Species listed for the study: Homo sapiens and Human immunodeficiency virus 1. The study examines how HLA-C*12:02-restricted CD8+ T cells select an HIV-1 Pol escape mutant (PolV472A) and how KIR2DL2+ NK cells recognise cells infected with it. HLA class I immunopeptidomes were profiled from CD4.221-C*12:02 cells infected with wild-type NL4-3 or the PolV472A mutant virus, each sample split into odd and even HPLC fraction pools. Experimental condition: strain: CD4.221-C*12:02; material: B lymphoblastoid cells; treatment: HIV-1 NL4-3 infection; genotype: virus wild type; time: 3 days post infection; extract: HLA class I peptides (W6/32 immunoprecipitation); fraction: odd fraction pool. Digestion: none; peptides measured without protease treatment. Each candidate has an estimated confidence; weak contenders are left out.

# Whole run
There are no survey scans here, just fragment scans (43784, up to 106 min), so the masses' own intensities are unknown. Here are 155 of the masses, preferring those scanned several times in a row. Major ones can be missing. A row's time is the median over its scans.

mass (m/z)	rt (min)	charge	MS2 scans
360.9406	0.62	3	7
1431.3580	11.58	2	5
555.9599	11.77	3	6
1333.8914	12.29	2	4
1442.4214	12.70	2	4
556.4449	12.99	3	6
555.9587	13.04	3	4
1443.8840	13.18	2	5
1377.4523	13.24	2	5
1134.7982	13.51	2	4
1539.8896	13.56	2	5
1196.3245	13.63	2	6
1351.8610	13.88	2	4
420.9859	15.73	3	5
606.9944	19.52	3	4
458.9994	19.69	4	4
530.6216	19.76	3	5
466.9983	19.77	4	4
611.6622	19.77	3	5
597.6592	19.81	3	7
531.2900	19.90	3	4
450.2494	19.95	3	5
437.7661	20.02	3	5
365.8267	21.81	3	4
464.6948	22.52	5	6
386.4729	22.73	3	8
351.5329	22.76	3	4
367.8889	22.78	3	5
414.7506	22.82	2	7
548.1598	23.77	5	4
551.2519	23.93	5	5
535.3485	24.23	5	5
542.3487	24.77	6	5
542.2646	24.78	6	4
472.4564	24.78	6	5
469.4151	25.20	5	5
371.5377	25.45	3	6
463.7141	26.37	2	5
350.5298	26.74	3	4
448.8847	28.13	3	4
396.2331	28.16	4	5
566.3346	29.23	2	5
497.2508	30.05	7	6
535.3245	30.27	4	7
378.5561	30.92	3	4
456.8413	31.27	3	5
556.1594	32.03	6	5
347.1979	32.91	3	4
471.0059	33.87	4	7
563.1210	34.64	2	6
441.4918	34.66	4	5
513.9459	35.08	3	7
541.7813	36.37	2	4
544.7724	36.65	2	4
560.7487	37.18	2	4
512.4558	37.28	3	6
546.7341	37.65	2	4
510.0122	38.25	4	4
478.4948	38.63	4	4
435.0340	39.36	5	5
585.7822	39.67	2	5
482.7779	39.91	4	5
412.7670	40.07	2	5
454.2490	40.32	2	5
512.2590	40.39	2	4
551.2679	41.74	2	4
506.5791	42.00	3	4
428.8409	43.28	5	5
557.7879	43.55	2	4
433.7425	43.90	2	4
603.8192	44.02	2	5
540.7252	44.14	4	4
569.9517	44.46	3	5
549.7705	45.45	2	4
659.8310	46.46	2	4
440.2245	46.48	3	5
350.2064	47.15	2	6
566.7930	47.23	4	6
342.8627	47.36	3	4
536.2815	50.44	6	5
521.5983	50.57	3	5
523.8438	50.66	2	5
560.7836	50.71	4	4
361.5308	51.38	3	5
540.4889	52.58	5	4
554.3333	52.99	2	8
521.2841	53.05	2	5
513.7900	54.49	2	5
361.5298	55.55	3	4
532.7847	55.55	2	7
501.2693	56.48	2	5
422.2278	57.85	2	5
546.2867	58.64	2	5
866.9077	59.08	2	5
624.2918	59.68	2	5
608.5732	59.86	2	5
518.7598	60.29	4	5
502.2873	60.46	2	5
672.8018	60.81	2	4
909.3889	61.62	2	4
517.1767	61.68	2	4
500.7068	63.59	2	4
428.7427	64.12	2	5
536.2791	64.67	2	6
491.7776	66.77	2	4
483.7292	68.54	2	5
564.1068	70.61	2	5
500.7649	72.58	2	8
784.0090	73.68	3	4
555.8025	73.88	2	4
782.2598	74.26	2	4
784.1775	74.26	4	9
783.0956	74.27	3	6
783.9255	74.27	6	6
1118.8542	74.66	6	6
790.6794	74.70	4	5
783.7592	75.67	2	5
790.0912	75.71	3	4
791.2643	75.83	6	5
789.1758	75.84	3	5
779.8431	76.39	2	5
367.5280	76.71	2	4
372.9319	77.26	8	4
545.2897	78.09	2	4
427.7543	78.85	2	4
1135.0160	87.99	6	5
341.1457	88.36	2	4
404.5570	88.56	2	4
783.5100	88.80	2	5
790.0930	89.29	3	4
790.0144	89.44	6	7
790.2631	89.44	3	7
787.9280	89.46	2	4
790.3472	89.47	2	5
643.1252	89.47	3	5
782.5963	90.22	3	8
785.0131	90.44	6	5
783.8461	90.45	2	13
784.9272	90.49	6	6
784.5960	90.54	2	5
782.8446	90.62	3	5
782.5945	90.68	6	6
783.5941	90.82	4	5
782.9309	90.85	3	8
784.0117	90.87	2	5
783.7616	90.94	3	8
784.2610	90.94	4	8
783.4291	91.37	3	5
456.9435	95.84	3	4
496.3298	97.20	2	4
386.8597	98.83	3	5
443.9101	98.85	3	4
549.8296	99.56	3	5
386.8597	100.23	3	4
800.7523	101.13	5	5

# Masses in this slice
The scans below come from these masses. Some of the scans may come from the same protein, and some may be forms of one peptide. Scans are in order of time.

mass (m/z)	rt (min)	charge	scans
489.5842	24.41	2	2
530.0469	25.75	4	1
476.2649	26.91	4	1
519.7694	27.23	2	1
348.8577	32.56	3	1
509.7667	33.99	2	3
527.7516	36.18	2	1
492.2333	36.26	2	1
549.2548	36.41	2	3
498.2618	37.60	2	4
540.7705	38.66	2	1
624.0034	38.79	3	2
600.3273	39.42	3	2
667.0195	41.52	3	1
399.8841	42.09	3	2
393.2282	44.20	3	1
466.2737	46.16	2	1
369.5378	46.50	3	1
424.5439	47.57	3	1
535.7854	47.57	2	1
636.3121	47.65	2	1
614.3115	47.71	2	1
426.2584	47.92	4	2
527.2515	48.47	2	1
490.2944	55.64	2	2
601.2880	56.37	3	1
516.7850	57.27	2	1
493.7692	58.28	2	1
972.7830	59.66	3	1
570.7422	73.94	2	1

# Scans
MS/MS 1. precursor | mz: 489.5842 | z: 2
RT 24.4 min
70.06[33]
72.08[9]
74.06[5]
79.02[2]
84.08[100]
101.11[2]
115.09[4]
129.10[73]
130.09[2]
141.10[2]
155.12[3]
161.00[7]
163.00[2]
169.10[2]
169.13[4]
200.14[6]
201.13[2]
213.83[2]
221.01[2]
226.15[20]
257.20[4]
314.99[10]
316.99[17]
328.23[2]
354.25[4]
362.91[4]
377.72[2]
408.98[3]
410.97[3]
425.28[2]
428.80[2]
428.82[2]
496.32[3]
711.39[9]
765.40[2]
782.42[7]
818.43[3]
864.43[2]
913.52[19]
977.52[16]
Fragment matches: no ion series assigned
Proposed peptide: no confident match

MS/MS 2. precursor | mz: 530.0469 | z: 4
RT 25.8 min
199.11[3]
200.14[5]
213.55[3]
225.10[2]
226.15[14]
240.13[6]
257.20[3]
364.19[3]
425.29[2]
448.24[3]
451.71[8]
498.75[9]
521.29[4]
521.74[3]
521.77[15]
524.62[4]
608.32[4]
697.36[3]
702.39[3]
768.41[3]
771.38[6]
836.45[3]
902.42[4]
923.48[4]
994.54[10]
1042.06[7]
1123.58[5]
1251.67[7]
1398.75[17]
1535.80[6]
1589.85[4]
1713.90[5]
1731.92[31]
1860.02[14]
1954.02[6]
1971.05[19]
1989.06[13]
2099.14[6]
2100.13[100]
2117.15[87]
Fragment matches:
  994.54 y8
  1123.58 y9
  1251.67 y10
  1398.75 y11
  1535.80 y12
  768.41 y12++
  1731.92 y14
  1860.02 y15
  1989.06 y16
  1971.05 b16
  240.13 b2-H2O
  702.39 b6-NH3
  1954.02 b16-NH3
  2117.15 precursor
Proposed peptide: KEKPVHFKEFRKNTNSK (firm, 99%)
Source protein: Cell cycle progression protein 1 (CCPG1, Q9ULG6)

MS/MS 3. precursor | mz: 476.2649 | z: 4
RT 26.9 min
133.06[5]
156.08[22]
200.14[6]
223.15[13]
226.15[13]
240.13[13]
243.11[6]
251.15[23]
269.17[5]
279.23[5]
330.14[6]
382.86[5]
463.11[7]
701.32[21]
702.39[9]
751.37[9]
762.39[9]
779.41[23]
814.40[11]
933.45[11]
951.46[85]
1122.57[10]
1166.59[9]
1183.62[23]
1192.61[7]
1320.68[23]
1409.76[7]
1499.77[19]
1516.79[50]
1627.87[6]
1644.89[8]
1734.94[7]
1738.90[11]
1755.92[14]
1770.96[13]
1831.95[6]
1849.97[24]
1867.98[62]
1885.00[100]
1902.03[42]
Relative to scan 2, the neutral mass is about 215.13 Da lighter. Shifted by that mass: that scan's y8 to 779.41 (y6 here), y11 to 1183.62 (y9 here), y12 to 1320.68 (y10 here), y14 to 1516.79 (y12 here), y15 to 1644.89 (y13 here).
Fragment matches:
  133.06 y1
  779.41 y6
  1183.62 y9
  1320.68 y10
  1516.79 y12
  1644.89 y13
  330.14 y3-H2O
  762.39 y6-NH3
  1166.59 y9-NH3
  1499.77 y12-NH3
  1627.87 y13-NH3
  1755.92 y14-H2O
  240.13 b2-H2O
  702.39 b6-NH3
  1409.76 b11-NH3
  1902.03 precursor
Proposed peptide: KEKPVHFKEFRKNTN (good, 90%)
Source protein: Cell cycle progression protein 1 (CCPG1, Q9ULG6)

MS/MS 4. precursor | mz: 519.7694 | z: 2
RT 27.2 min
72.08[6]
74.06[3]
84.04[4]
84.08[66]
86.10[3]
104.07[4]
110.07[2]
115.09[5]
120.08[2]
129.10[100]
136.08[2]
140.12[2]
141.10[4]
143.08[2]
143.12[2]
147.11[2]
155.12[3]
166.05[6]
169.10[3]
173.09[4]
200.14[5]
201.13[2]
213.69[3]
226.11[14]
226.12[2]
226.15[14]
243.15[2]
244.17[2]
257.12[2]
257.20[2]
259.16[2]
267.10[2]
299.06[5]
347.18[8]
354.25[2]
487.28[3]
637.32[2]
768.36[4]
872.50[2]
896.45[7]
Fragment matches:
  166.05 y1
  267.10 y2
  637.32 y5
  768.36 y6
  896.45 y7
  143.08 b2
  115.09 a2
  74.06 Imm-T
  84.04 Imm-E-H2O
  84.08 Imm-K-NH3
  86.10 Imm-L/I
Proposed peptide: AAKMIKETM[+15.9949] (good, 90%)
Source protein: Dynein axonemal light chain 4 (DNAL4, O96015)

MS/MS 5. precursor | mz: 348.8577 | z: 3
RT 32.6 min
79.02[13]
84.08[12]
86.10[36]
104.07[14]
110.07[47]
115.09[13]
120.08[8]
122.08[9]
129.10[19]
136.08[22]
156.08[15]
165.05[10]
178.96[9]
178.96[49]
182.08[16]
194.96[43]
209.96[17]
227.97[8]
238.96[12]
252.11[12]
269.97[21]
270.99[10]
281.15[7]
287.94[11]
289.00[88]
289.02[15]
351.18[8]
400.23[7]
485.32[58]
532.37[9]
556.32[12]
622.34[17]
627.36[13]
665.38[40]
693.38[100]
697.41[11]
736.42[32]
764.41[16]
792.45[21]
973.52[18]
Fragment matches:
  182.08 y1
  281.15 y2
  973.52 y8
  400.23 b4
  627.36 b6
  764.41 b7
  115.09 a2
  736.42 a7
  351.18 int(NHV)
  86.10 Imm-L/I
  110.07 Imm-H
  136.08 Imm-Y
Proposed peptide: AARTLNHVY (firm, 99%)
Source protein: Melanoma-associated antigen E1 (MAGEE1, Q9HCI5)

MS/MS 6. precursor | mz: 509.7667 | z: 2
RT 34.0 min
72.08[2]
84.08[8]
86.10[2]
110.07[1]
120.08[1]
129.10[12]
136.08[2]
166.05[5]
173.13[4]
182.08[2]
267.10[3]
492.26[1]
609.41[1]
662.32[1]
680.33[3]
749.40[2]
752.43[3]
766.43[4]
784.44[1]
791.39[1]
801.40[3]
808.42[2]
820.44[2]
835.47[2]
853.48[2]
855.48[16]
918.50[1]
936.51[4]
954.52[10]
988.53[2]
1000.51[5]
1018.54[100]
Fragment matches:
  166.05 y1
  267.10 y2
  680.33 y6
  808.42 y7
  752.43 b7
  853.48 b8
  662.32 y6-H2O
  791.39 y7-NH3
  835.47 b8-H2O
  72.08 Imm-V
  84.08 Imm-K-NH3
  86.10 Imm-L/I
Proposed peptide: [-17.0265]-QVKGKIDTM[+15.9949] (good, 90%)
Source protein: Mediator of RNA polymerase II transcription subunit 10 (MED10, Q9BTT4)

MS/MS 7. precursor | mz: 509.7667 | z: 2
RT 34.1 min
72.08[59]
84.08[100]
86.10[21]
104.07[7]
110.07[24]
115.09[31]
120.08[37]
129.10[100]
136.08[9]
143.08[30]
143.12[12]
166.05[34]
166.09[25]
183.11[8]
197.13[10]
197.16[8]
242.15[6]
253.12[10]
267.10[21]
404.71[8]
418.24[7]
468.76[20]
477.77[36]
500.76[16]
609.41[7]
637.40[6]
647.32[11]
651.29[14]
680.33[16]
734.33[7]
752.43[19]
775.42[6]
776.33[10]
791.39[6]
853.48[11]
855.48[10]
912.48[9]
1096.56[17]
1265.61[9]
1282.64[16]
The same precursor as scan 6 and at about the same time. The peaks in common include scan 6's b7, b8, y1, y2 and y6.
Fragment matches:
  166.05 y1
  267.10 y2
  680.33 y6
  404.71 y7++
  637.40 b6
  752.43 b7
  853.48 b8
  791.39 y7-NH3
  418.24 b8-H2O++
  183.11 a2
  609.41 a6
  477.77 precursor-CH4SO++
  500.76 precursor-H2O++
  72.08 Imm-V
  84.08 Imm-K-NH3
  86.10 Imm-L/I
Proposed peptide: [-17.0265]-QVKGKIDTM[+15.9949] (firm, 99%)
Source protein: Mediator of RNA polymerase II transcription subunit 10 (MED10, Q9BTT4)

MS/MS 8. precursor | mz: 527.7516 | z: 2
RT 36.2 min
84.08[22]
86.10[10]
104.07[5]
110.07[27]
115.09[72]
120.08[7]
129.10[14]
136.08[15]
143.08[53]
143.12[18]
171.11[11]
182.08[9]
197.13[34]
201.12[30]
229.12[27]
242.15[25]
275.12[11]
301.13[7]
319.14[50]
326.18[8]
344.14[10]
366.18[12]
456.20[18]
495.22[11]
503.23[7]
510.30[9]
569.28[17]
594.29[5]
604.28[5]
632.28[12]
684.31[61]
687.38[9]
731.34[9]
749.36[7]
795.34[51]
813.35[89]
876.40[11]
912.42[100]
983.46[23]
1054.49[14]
Fragment matches:
  182.08 y1
  319.14 y2
  456.20 y3
  569.28 y4
  684.31 y5
  813.35 y6
  912.42 y7
  983.46 y8
  143.08 b2
  242.15 b3
  301.13 y2-H2O
  795.34 y6-H2O
  115.09 a2
  1054.49 precursor
  143.12 int(AV-CO)
  171.11 int(AV)
  201.12 int(VE-CO)
  229.12 int(VE)
  275.12 int(HH)
  344.14 int(VED)
  366.18 int(DLH)
  495.22 int(EDLH)
  503.23 int(DLHH)
  86.10 Imm-L/I
  110.07 Imm-H
  136.08 Imm-Y
Proposed peptide: AAVEDLHHY (firm, 99%)
Source protein: Phosphatidylserine decarboxylase proenzyme, mitochondrial (PISD, Q9UG56)

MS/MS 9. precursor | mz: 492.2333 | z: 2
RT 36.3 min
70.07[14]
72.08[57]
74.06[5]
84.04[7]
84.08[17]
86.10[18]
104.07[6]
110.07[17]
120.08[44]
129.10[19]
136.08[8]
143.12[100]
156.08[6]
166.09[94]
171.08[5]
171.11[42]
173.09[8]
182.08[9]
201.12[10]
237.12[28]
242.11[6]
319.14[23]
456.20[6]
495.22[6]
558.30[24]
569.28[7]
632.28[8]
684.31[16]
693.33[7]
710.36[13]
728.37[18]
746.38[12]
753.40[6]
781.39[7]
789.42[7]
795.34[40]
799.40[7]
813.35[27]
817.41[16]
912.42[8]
Relative to scan 8, the neutral mass is about 71.04 Da lighter. Shared peaks include scan 8's y1, y2, y3, y4, y5, y6 and y7. Shifted by that mass: scan 8's b3 to 171.11 (b2 here).
Fragment matches:
  182.08 y1
  319.14 y2
  456.20 y3
  569.28 y4
  684.31 y5
  813.35 y6
  912.42 y7
  171.11 b2
  795.34 y6-H2O
  143.12 a2
  495.22 int(EDLH)
  72.08 Imm-V
  84.04 Imm-E-H2O
  86.10 Imm-L/I
  110.07 Imm-H
  136.08 Imm-Y
Proposed peptide: AVEDLHHY (firm, 99%)
Source protein: Phosphatidylserine decarboxylase proenzyme, mitochondrial (PISD, Q9UG56)

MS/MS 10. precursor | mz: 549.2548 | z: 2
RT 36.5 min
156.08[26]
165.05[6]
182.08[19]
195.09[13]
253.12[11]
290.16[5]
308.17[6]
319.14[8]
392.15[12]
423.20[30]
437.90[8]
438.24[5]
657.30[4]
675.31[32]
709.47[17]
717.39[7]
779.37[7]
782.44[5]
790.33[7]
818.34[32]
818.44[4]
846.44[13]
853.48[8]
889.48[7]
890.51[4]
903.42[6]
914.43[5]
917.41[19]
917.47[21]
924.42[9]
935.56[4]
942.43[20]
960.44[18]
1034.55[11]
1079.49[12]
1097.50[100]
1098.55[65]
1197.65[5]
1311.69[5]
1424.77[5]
Fragment matches:
  156.08 y1
  319.14 y2
  675.31 y6
  790.33 y7
  903.42 y8
  960.44 y9
  195.09 b2
  308.17 b3
  423.20 b4
  779.37 b8
  942.43 b9
  657.30 y6-H2O
  290.16 b3-H2O
  924.42 b9-H2O
  914.43 a9
  1097.50 precursor
Proposed peptide: HGIDPTGTYH (firm, 99%)
Source protein: Tubulin beta chain (TUBB, P07437) (or a close relative)

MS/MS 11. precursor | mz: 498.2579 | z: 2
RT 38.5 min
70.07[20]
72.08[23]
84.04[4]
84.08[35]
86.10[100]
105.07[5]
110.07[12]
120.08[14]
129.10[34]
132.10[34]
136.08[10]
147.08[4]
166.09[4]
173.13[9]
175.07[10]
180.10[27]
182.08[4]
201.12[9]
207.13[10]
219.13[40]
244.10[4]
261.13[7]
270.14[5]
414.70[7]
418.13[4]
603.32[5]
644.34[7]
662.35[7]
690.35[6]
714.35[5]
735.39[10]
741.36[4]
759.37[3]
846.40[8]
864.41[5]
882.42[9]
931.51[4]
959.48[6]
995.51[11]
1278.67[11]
Fragment matches:
  132.10 y1
  219.13 y2
  735.39 y7
  882.42 y8
  261.13 b2
  603.32 b5
  690.35 b6
  864.41 b8
  201.12 y2-H2O
  759.37 b7-H2O
  846.40 b8-H2O
  662.35 a6
  995.51 precursor
  147.08 int(SS-CO)
  175.07 int(SS)
  72.08 Imm-V
  84.08 Imm-K-NH3
  86.10 Imm-L/I
Proposed peptide: IM[+15.9949]KDVSSSL (firm, 98%)
Source protein: Zinc finger protein 200 (ZNF200, P98182)

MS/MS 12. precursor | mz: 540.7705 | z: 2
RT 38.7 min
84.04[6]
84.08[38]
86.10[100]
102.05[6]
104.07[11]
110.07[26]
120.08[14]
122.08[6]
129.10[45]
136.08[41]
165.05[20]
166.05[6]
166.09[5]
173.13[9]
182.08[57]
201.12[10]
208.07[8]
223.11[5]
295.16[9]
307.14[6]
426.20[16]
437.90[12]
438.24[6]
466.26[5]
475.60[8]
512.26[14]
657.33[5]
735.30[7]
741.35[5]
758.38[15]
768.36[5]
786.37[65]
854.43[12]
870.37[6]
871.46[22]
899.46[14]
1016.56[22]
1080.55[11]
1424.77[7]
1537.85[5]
Fragment matches:
  182.08 y1
  295.16 y2
  201.12 b2
  657.33 b6
  786.37 b7
  899.46 b8
  768.36 b7-H2O
  173.13 a2
  758.38 a7
  871.46 a8
  84.04 Imm-E-H2O
  86.10 Imm-L/I
  102.05 Imm-E
  136.08 Imm-Y
Proposed peptide: VTREGNELY (firm, 99%)
Source protein: Phosphatidylserine decarboxylase proenzyme, mitochondrial (PISD, Q9UG56)

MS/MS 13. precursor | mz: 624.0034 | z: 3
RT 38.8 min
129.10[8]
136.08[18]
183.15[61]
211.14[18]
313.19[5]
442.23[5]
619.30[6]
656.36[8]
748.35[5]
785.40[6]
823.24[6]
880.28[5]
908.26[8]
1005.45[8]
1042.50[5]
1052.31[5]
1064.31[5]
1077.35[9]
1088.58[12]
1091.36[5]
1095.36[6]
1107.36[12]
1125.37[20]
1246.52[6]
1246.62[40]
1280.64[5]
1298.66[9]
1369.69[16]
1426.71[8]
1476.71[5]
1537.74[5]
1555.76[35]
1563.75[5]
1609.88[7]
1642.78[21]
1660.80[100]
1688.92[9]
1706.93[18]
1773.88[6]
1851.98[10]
Fragment matches:
  1609.88 y14
  1706.93 y15
  1280.64 y11-NH3
  1688.92 y15-H2O
  136.08 Imm-Y
Proposed peptide: YPALKNSKYQLLHHSA (tentative, 60%)
Source protein: Cytotoxic and regulatory T-cell molecule (CRTAM, O95727), if the peptide is right

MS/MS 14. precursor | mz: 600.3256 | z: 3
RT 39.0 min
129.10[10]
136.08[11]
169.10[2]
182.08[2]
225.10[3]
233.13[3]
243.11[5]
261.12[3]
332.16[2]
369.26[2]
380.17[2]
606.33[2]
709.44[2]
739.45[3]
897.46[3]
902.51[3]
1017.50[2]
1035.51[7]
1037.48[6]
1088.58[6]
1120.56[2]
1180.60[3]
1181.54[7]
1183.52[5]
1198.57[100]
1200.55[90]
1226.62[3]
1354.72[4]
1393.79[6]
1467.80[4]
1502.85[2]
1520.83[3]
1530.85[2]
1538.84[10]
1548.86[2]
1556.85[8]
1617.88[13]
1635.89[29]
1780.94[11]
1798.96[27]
Fragment matches:
  243.11 y2
  380.17 y3
  606.33 y5
  897.46 y7
  1226.62 y10
  1354.72 y11
  1467.80 y12
  1538.84 y13
  1635.89 y14
  261.12 b2
  332.16 b3
  902.51 b8
  1556.85 b13
  225.10 y2-H2O
  1520.83 y13-H2O
  1617.88 y14-H2O
  233.13 a2
  1798.96 precursor
  136.08 Imm-Y
Proposed peptide: YPALKNSKYQLLHHS (firm, 99%)
Source protein: Cytotoxic and regulatory T-cell molecule (CRTAM, O95727)

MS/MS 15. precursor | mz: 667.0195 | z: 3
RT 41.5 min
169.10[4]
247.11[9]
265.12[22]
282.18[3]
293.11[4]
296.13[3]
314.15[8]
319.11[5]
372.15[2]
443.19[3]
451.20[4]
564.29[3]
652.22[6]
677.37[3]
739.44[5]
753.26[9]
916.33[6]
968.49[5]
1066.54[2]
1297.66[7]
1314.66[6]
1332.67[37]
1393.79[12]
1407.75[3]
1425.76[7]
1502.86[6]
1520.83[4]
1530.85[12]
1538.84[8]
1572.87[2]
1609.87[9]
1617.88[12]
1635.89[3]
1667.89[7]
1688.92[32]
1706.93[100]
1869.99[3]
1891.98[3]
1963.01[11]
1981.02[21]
Fragment matches:
  314.15 y3
  451.20 y4
  564.29 y5
  677.37 y6
  968.49 y8
  1297.66 y11
  1425.76 y12
  1538.84 y13
  1609.87 y14
  1706.93 y15
  1869.99 y16
  293.11 b2
  296.13 y3-H2O
  1407.75 y12-H2O
  1520.83 y13-H2O
  1688.92 y15-H2O
  372.15 b3-H2O
  443.19 b4-H2O
  1667.89 b14-H2O
  1891.98 b16-H2O
  265.12 a2
  169.10 int(PA)
  282.18 int(PAL)
Proposed peptide: EYPALKNSKYQLLHHSA (firm, 99%)
Source protein: Cytotoxic and regulatory T-cell molecule (CRTAM, O95727)

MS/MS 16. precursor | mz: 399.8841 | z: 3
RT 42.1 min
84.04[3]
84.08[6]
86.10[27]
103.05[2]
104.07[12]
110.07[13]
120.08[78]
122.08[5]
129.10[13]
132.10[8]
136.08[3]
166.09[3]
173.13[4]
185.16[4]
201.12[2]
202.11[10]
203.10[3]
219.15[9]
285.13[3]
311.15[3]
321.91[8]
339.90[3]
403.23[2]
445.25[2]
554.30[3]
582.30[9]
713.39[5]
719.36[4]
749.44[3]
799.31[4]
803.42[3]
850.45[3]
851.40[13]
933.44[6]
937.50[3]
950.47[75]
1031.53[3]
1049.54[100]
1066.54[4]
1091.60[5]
Fragment matches:
  132.10 y1
  713.39 y7
  850.45 y8
  201.12 b2
  582.30 b5
  937.50 b9
  1066.54 b10
  173.13 a2
  554.30 a5
  84.04 Imm-E-H2O
  86.10 Imm-L/I
  110.07 Imm-H
  120.08 Imm-F
Proposed peptide: VTFHPRAGAEL (good, 90%)
Source protein: Phosphoribosylformylglycinamidine synthase (PFAS, O15067)

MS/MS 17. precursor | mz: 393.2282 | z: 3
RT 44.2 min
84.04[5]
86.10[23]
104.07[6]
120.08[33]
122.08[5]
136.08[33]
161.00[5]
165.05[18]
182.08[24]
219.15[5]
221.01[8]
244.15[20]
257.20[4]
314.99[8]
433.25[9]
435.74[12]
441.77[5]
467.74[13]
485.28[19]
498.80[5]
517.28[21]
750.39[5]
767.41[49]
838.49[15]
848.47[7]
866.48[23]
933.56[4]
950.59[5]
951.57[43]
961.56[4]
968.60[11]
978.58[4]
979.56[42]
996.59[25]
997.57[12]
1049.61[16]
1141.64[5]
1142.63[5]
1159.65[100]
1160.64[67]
Fragment matches:
  182.08 y1
  1049.61 y8
  996.59 b8
  498.80 b8++
  767.41 b6-NH3
  866.48 b7-NH3
  433.25 b7-H2O++
  978.58 b8-H2O
  979.56 b8-NH3
  968.60 a8
  84.04 Imm-E-H2O
  86.10 Imm-L/I
  136.08 Imm-Y
Proposed peptide: QTRELRVLY (good, 90%)
Source protein: Intercellular adhesion molecule 1 (ICAM1, P05362)

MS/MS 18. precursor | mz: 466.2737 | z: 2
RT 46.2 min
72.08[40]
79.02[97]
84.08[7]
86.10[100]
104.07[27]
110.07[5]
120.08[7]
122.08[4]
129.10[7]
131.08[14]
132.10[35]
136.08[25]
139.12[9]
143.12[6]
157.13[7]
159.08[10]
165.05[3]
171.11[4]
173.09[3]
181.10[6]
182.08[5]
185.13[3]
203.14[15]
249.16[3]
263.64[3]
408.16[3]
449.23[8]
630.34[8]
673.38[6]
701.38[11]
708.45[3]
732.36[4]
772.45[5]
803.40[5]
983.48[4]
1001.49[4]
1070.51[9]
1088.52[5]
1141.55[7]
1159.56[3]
Fragment matches:
  132.10 y1
  630.34 b6
  701.38 b7
  772.45 y7-NH3
  673.38 a7
  72.08 Imm-V
  86.10 Imm-L/I
Proposed peptide: AAIRAM[+15.9949]AVL (tentative, 50%)
Source protein: Unconventional myosin-IXb (MYO9B, Q13459), if the peptide is right

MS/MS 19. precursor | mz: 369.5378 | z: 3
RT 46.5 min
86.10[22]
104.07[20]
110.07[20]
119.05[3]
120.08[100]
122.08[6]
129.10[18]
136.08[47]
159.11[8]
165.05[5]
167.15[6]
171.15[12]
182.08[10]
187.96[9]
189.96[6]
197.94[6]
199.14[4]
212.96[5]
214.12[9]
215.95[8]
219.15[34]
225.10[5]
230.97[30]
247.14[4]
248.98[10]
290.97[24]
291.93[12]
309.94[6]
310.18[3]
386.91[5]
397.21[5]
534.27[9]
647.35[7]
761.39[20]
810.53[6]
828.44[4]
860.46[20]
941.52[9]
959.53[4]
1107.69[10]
Fragment matches:
  182.08 y1
  310.18 y2
  397.21 y3
  534.27 y4
  647.35 y5
  761.39 y6
  860.46 y7
  959.53 y8
  247.14 b2
  941.52 y8-H2O
  219.15 a2
  171.15 int(VV-CO)
  199.14 int(VV)
  214.12 int(VN)
  225.10 int(HS)
  86.10 Imm-L/I
  110.07 Imm-H
  120.08 Imm-F
  136.08 Imm-Y
Proposed peptide: FVVNLHSKY (firm, 99%)
Source protein: Centromere protein M (CENPM, Q9NSP4)

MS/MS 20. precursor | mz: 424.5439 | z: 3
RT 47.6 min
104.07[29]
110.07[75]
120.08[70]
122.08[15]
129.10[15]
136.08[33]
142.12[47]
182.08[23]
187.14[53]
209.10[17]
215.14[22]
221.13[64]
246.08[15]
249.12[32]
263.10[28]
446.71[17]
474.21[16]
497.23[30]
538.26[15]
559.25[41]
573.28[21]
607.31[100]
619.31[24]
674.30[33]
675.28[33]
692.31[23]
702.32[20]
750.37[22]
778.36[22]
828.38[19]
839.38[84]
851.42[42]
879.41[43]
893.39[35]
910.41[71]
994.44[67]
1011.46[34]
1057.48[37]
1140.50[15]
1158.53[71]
Fragment matches:
  474.21 y4
  573.28 y5
  702.32 y6
  839.38 y7
  910.41 y8
  1057.48 y9
  1158.53 y10
  215.14 b2
  263.10 y2-NH3
  893.39 y8-NH3
  446.71 y8-H2O++
  187.14 a2
  209.10 int(AH)
  221.13 int(TF-CO)
  249.12 int(TF)
  110.07 Imm-H
  120.08 Imm-F
Proposed peptide: ITFAHEVGHNF (firm, 99%)
Source protein: Disintegrin and metalloproteinase domain-containing protein 10 (ADAM10, O14672)

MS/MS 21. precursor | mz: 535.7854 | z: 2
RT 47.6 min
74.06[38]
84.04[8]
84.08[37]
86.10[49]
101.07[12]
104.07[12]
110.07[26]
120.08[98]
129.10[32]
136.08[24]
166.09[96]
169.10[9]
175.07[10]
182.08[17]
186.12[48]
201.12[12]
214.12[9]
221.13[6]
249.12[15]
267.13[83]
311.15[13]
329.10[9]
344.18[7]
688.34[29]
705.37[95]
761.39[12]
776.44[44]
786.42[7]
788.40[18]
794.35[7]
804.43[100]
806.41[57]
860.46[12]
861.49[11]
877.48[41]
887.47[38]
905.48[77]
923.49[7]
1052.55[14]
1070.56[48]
Fragment matches:
  166.09 y1
  267.13 y2
  705.37 b6
  804.43 b7
  905.48 b8
  249.12 y2-H2O
  688.34 b6-NH3
  344.18 b6-H2O++
  786.42 b7-H2O
  887.47 b8-H2O
  776.44 a7
  877.48 a8
  1070.56 precursor
  201.12 int(VT)
  74.06 Imm-T
  84.08 Imm-K-NH3
  120.08 Imm-F
Proposed peptide: KARSFDVTF (good, 90%)
Source protein: Mitogen-activated protein kinase 7 (MAPK7, Q13164)

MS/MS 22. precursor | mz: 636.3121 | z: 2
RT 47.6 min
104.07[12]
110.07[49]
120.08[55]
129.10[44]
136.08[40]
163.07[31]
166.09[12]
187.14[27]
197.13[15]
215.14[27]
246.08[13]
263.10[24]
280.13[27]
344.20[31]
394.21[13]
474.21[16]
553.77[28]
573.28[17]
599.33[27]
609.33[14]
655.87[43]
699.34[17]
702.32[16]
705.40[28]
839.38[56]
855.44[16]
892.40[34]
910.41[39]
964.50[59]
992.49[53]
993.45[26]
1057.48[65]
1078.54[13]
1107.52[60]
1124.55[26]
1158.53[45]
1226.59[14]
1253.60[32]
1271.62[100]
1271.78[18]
Same neutral mass as scan 20, in a different charge state and at about the same time. Recurring here: that scan's b2, y4, y5, y6, y7, y8, y9 and y10.
Fragment matches:
  166.09 y1
  280.13 y2
  474.21 y4
  573.28 y5
  702.32 y6
  839.38 y7
  910.41 y8
  1057.48 y9
  1158.53 y10
  215.14 b2
  699.34 b6
  855.44 b8
  992.49 b9
  553.77 b10++
  263.10 y2-NH3
  892.40 y8-H2O
  197.13 b2-H2O
  344.20 b3-H2O
  187.14 a2
  964.50 a9
  1271.62 precursor
  110.07 Imm-H
  120.08 Imm-F
Proposed peptide: ITFAHEVGHNF (firm, 99%)
Source protein: Disintegrin and metalloproteinase domain-containing protein 10 (ADAM10, O14672)

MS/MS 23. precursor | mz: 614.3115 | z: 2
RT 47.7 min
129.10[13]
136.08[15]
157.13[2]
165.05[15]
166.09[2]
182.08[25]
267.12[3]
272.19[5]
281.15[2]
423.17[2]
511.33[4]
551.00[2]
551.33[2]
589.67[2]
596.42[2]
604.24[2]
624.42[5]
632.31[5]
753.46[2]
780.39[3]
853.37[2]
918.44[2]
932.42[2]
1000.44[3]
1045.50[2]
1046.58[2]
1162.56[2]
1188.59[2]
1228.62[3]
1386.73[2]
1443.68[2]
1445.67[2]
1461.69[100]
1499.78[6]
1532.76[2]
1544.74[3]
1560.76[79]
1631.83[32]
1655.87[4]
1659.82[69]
Fragment matches:
  182.08 y1
  853.37 y7
  1000.44 y8
  918.44 b8
  136.08 Imm-Y
Proposed peptide: KVFPEDMAKY (fair, 65%)
Source protein: Mediator of RNA polymerase II transcription subunit 10 (MED10, Q9BTT4), if the peptide is right

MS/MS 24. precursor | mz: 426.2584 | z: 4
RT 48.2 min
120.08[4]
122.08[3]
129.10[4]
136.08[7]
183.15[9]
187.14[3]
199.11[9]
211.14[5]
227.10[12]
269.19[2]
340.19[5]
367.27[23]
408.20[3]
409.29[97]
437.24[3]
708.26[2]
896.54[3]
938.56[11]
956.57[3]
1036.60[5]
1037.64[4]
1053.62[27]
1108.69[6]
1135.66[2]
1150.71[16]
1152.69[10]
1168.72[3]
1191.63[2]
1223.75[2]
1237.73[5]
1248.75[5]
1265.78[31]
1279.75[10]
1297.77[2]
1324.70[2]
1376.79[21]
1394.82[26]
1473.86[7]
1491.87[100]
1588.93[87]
Fragment matches:
  956.57 y8
  1053.62 y9
  1152.69 y10
  1265.78 y11
  1394.82 y12
  1491.87 y13
  1588.93 y14
  211.14 b2
  437.24 b4
  938.56 y8-H2O
  1036.60 y9-NH3
  1135.66 y10-NH3
  1248.75 y11-NH3
  1473.86 y13-H2O
  183.15 a2
  199.11 int(PE-CO)
  227.10 int(PE)
  340.19 int(PEI)
Proposed peptide: LPPEIVPATLRRSRP (firm, 99%)
Source protein: Small ribosomal subunit protein eS10 (RPS10, P46783)

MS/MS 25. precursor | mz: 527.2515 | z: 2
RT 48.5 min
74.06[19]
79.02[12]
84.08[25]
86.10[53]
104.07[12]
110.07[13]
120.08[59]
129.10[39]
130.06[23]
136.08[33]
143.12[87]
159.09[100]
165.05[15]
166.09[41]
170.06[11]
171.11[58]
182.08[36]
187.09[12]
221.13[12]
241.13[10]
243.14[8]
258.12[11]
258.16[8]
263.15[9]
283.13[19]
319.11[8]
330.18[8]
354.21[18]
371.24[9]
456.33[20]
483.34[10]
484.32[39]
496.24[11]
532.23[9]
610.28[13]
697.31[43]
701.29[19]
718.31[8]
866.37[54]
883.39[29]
Fragment matches:
  166.09 y1
  496.24 y4
  610.28 y5
  697.31 y6
  883.39 y7
  171.11 b2
  866.37 y7-NH3
  143.12 a2
  243.14 int(NK)
  258.12 int(AW)
  330.18 int(SNK)
  84.08 Imm-K-NH3
  120.08 Imm-F
  159.09 Imm-W
Proposed peptide: VAWSNKSDF (firm, 99%)
Source protein: T cell receptor alpha chain constant (TRAC, P01848) (or a close relative)

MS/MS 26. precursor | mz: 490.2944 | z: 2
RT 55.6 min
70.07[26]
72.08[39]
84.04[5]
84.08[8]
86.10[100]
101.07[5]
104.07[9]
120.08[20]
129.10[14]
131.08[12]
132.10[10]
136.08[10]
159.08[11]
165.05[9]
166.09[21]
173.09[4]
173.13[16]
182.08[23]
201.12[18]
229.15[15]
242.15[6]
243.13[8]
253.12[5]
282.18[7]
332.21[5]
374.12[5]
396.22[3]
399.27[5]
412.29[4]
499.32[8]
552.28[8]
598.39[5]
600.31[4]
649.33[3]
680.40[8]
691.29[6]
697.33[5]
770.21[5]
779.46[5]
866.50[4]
Fragment matches:
  182.08 y1
  680.40 y6
  779.46 y7
  866.50 y8
  201.12 b2
  499.32 b5
  282.18 b3-H2O
  173.13 a2
  412.29 int(VAKI)
  72.08 Imm-V
  84.08 Imm-K-NH3
  86.10 Imm-L/I
  136.08 Imm-Y
Proposed peptide: ISVAKISVY (firm, 99%)
Source protein: Sialidase-1 (NEU1, Q99519)

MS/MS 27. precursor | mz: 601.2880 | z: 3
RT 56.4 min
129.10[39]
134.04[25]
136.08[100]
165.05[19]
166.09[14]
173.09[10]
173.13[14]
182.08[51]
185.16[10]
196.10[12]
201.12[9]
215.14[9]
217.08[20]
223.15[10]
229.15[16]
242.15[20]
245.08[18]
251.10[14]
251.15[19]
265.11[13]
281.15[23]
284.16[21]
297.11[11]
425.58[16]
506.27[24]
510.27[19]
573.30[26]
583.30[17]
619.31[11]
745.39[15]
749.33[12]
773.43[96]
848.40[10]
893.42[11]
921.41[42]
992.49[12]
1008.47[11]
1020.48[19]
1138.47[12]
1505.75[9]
Fragment matches:
  134.04 y1
  297.11 y2
  245.08 b2
  619.31 b5
  1505.75 b13
  217.08 a2
  136.08 Imm-Y
Proposed peptide: DEFKVETSNKVLDYD (good, 90%)
Source protein: Disintegrin and metalloproteinase domain-containing protein 10 (ADAM10, O14672)

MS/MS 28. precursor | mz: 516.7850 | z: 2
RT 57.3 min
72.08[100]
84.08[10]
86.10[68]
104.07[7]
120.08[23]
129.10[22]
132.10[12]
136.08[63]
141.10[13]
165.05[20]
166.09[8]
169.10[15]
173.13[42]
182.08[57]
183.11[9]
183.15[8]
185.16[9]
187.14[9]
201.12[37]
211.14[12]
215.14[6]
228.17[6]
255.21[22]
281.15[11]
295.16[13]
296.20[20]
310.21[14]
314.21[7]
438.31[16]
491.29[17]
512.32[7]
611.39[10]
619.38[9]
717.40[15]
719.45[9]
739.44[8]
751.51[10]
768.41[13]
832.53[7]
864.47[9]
Fragment matches:
  166.09 y1
  717.40 y6
  864.47 y7
  169.10 b2
  768.41 b7
  141.10 a2
  72.08 Imm-V
  120.08 Imm-F
Proposed peptide: PAFPRAQVF (firm, 98%)
Source protein: Sorting nexin-15 (SNX15, Q9NRS6)
Likely interfering peptide: VTIVKPIVY (2+), giving y1 182.08, b2 201.12, y2 281.15, b3 314.21, y4 491.29, y5 619.38, b7 751.51

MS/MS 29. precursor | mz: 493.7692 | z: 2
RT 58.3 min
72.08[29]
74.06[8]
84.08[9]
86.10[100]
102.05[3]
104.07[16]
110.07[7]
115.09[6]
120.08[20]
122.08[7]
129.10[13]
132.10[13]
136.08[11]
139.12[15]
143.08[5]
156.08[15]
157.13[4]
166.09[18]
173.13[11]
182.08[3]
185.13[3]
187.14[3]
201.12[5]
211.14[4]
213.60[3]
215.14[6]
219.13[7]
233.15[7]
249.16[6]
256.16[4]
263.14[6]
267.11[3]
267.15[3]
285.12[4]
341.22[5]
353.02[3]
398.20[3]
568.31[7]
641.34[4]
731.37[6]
Fragment matches:
  156.08 y1
  285.12 y2
  398.20 y3
  568.31 y5
  731.37 y6
  143.08 b2
  256.16 b3
  267.11 y2-H2O
  115.09 a2
  157.13 int(AI-CO)
  185.13 int(AI)
  72.08 Imm-V
  86.10 Imm-L/I
  102.05 Imm-E
  110.07 Imm-H
  136.08 Imm-Y
Proposed peptide: AAIYAVLEH (firm, 99%)
Source protein: Unconventional myosin-IXb (MYO9B, Q13459)

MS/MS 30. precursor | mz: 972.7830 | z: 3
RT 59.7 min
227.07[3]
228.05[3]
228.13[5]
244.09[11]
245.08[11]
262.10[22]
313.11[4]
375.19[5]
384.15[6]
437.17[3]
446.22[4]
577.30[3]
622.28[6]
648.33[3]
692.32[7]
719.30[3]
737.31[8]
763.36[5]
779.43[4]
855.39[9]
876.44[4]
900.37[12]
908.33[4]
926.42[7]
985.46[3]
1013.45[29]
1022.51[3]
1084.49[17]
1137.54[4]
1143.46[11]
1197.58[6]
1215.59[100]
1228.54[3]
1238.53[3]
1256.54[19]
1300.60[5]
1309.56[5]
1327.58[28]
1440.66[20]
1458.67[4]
Fragment matches: no ion series assigned
Proposed peptide: none found

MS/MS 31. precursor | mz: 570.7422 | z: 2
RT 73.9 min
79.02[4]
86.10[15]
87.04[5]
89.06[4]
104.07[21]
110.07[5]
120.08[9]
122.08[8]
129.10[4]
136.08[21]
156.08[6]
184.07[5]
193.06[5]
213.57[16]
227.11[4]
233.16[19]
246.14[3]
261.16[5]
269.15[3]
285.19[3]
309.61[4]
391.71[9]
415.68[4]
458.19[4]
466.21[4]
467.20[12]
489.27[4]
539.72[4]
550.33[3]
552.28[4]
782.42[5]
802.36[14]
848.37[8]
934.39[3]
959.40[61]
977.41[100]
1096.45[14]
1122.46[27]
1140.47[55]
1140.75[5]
Fragment matches: no ion series assigned
Proposed peptide: no peptide assigned

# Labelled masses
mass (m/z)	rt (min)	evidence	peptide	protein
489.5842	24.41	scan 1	unlabelled	-
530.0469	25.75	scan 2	KEKPVHFKEFRKNTNSK	CCPG1
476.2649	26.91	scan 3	KEKPVHFKEFRKNTN	CCPG1
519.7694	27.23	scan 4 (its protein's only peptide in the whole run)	AAKMIKETM[+15.9949]	DNAL4 (rests on one peptide)
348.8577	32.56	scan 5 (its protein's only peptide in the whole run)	AARTLNHVY	MAGEE1 (rests on one peptide)
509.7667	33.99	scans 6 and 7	[-17.0265]-QVKGKIDTM[+15.9949]	MED10
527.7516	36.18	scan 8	AAVEDLHHY	PISD
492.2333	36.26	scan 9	AVEDLHHY	PISD
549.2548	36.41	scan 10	HGIDPTGTYH	TUBB (or a close relative)
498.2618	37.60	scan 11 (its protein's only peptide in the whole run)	IM[+15.9949]KDVSSSL	ZNF200 (rests on one peptide)
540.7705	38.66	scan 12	VTREGNELY	PISD
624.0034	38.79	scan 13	YPALKNSKYQLLHHSA (uncertain)	CRTAM, if the peptide is right
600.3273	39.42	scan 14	YPALKNSKYQLLHHS	CRTAM
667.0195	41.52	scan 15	EYPALKNSKYQLLHHSA	CRTAM
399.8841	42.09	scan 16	VTFHPRAGAEL	PFAS
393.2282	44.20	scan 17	QTRELRVLY	ICAM1
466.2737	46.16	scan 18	AAIRAM[+15.9949]AVL (only a guess)	MYO9B, if the peptide is right
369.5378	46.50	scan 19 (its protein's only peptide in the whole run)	FVVNLHSKY	CENPM (rests on one peptide)
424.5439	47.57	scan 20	ITFAHEVGHNF	ADAM10
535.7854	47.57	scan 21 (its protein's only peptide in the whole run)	KARSFDVTF	MAPK7 (rests on one peptide)
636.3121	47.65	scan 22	ITFAHEVGHNF	ADAM10
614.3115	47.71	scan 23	KVFPEDMAKY (uncertain)	MED10, if the peptide is right
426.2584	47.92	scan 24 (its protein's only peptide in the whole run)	LPPEIVPATLRRSRP	RPS10 (rests on one peptide)
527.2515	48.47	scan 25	VAWSNKSDF	TRAC (or a close relative)
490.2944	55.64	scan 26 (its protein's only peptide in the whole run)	ISVAKISVY	NEU1 (rests on one peptide)
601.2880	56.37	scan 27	DEFKVETSNKVLDYD	ADAM10
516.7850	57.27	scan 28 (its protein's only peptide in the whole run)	PAFPRAQVF	SNX15 (rests on one peptide)
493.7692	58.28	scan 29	AAIYAVLEH	MYO9B
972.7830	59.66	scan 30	unlabelled	-
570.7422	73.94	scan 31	unlabelled	-

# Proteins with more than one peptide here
- Scans 2 and 3: 2 peptides of Cell cycle progression protein 1 (CCPG1, Q9ULG6). These scans cover residues 594-610 of its 757 residues.
- Scans 8, 9 and 12: 3 peptides of Phosphatidylserine decarboxylase proenzyme, mitochondrial (PISD, Q9UG56). These scans cover residues 154-162 and 244-252 of its 409 residues.
- Scans 14 and 15: 2 peptides of Cytotoxic and regulatory T-cell molecule (CRTAM, O95727). These scans cover residues 62-78 of its 393 residues. Scan 13 may belong here too.
- Scans 20, 22 and 27: 2 peptides of Disintegrin and metalloproteinase domain-containing protein 10 (ADAM10, O14672). These scans cover residues 84-98 and 379-389 of its 748 residues.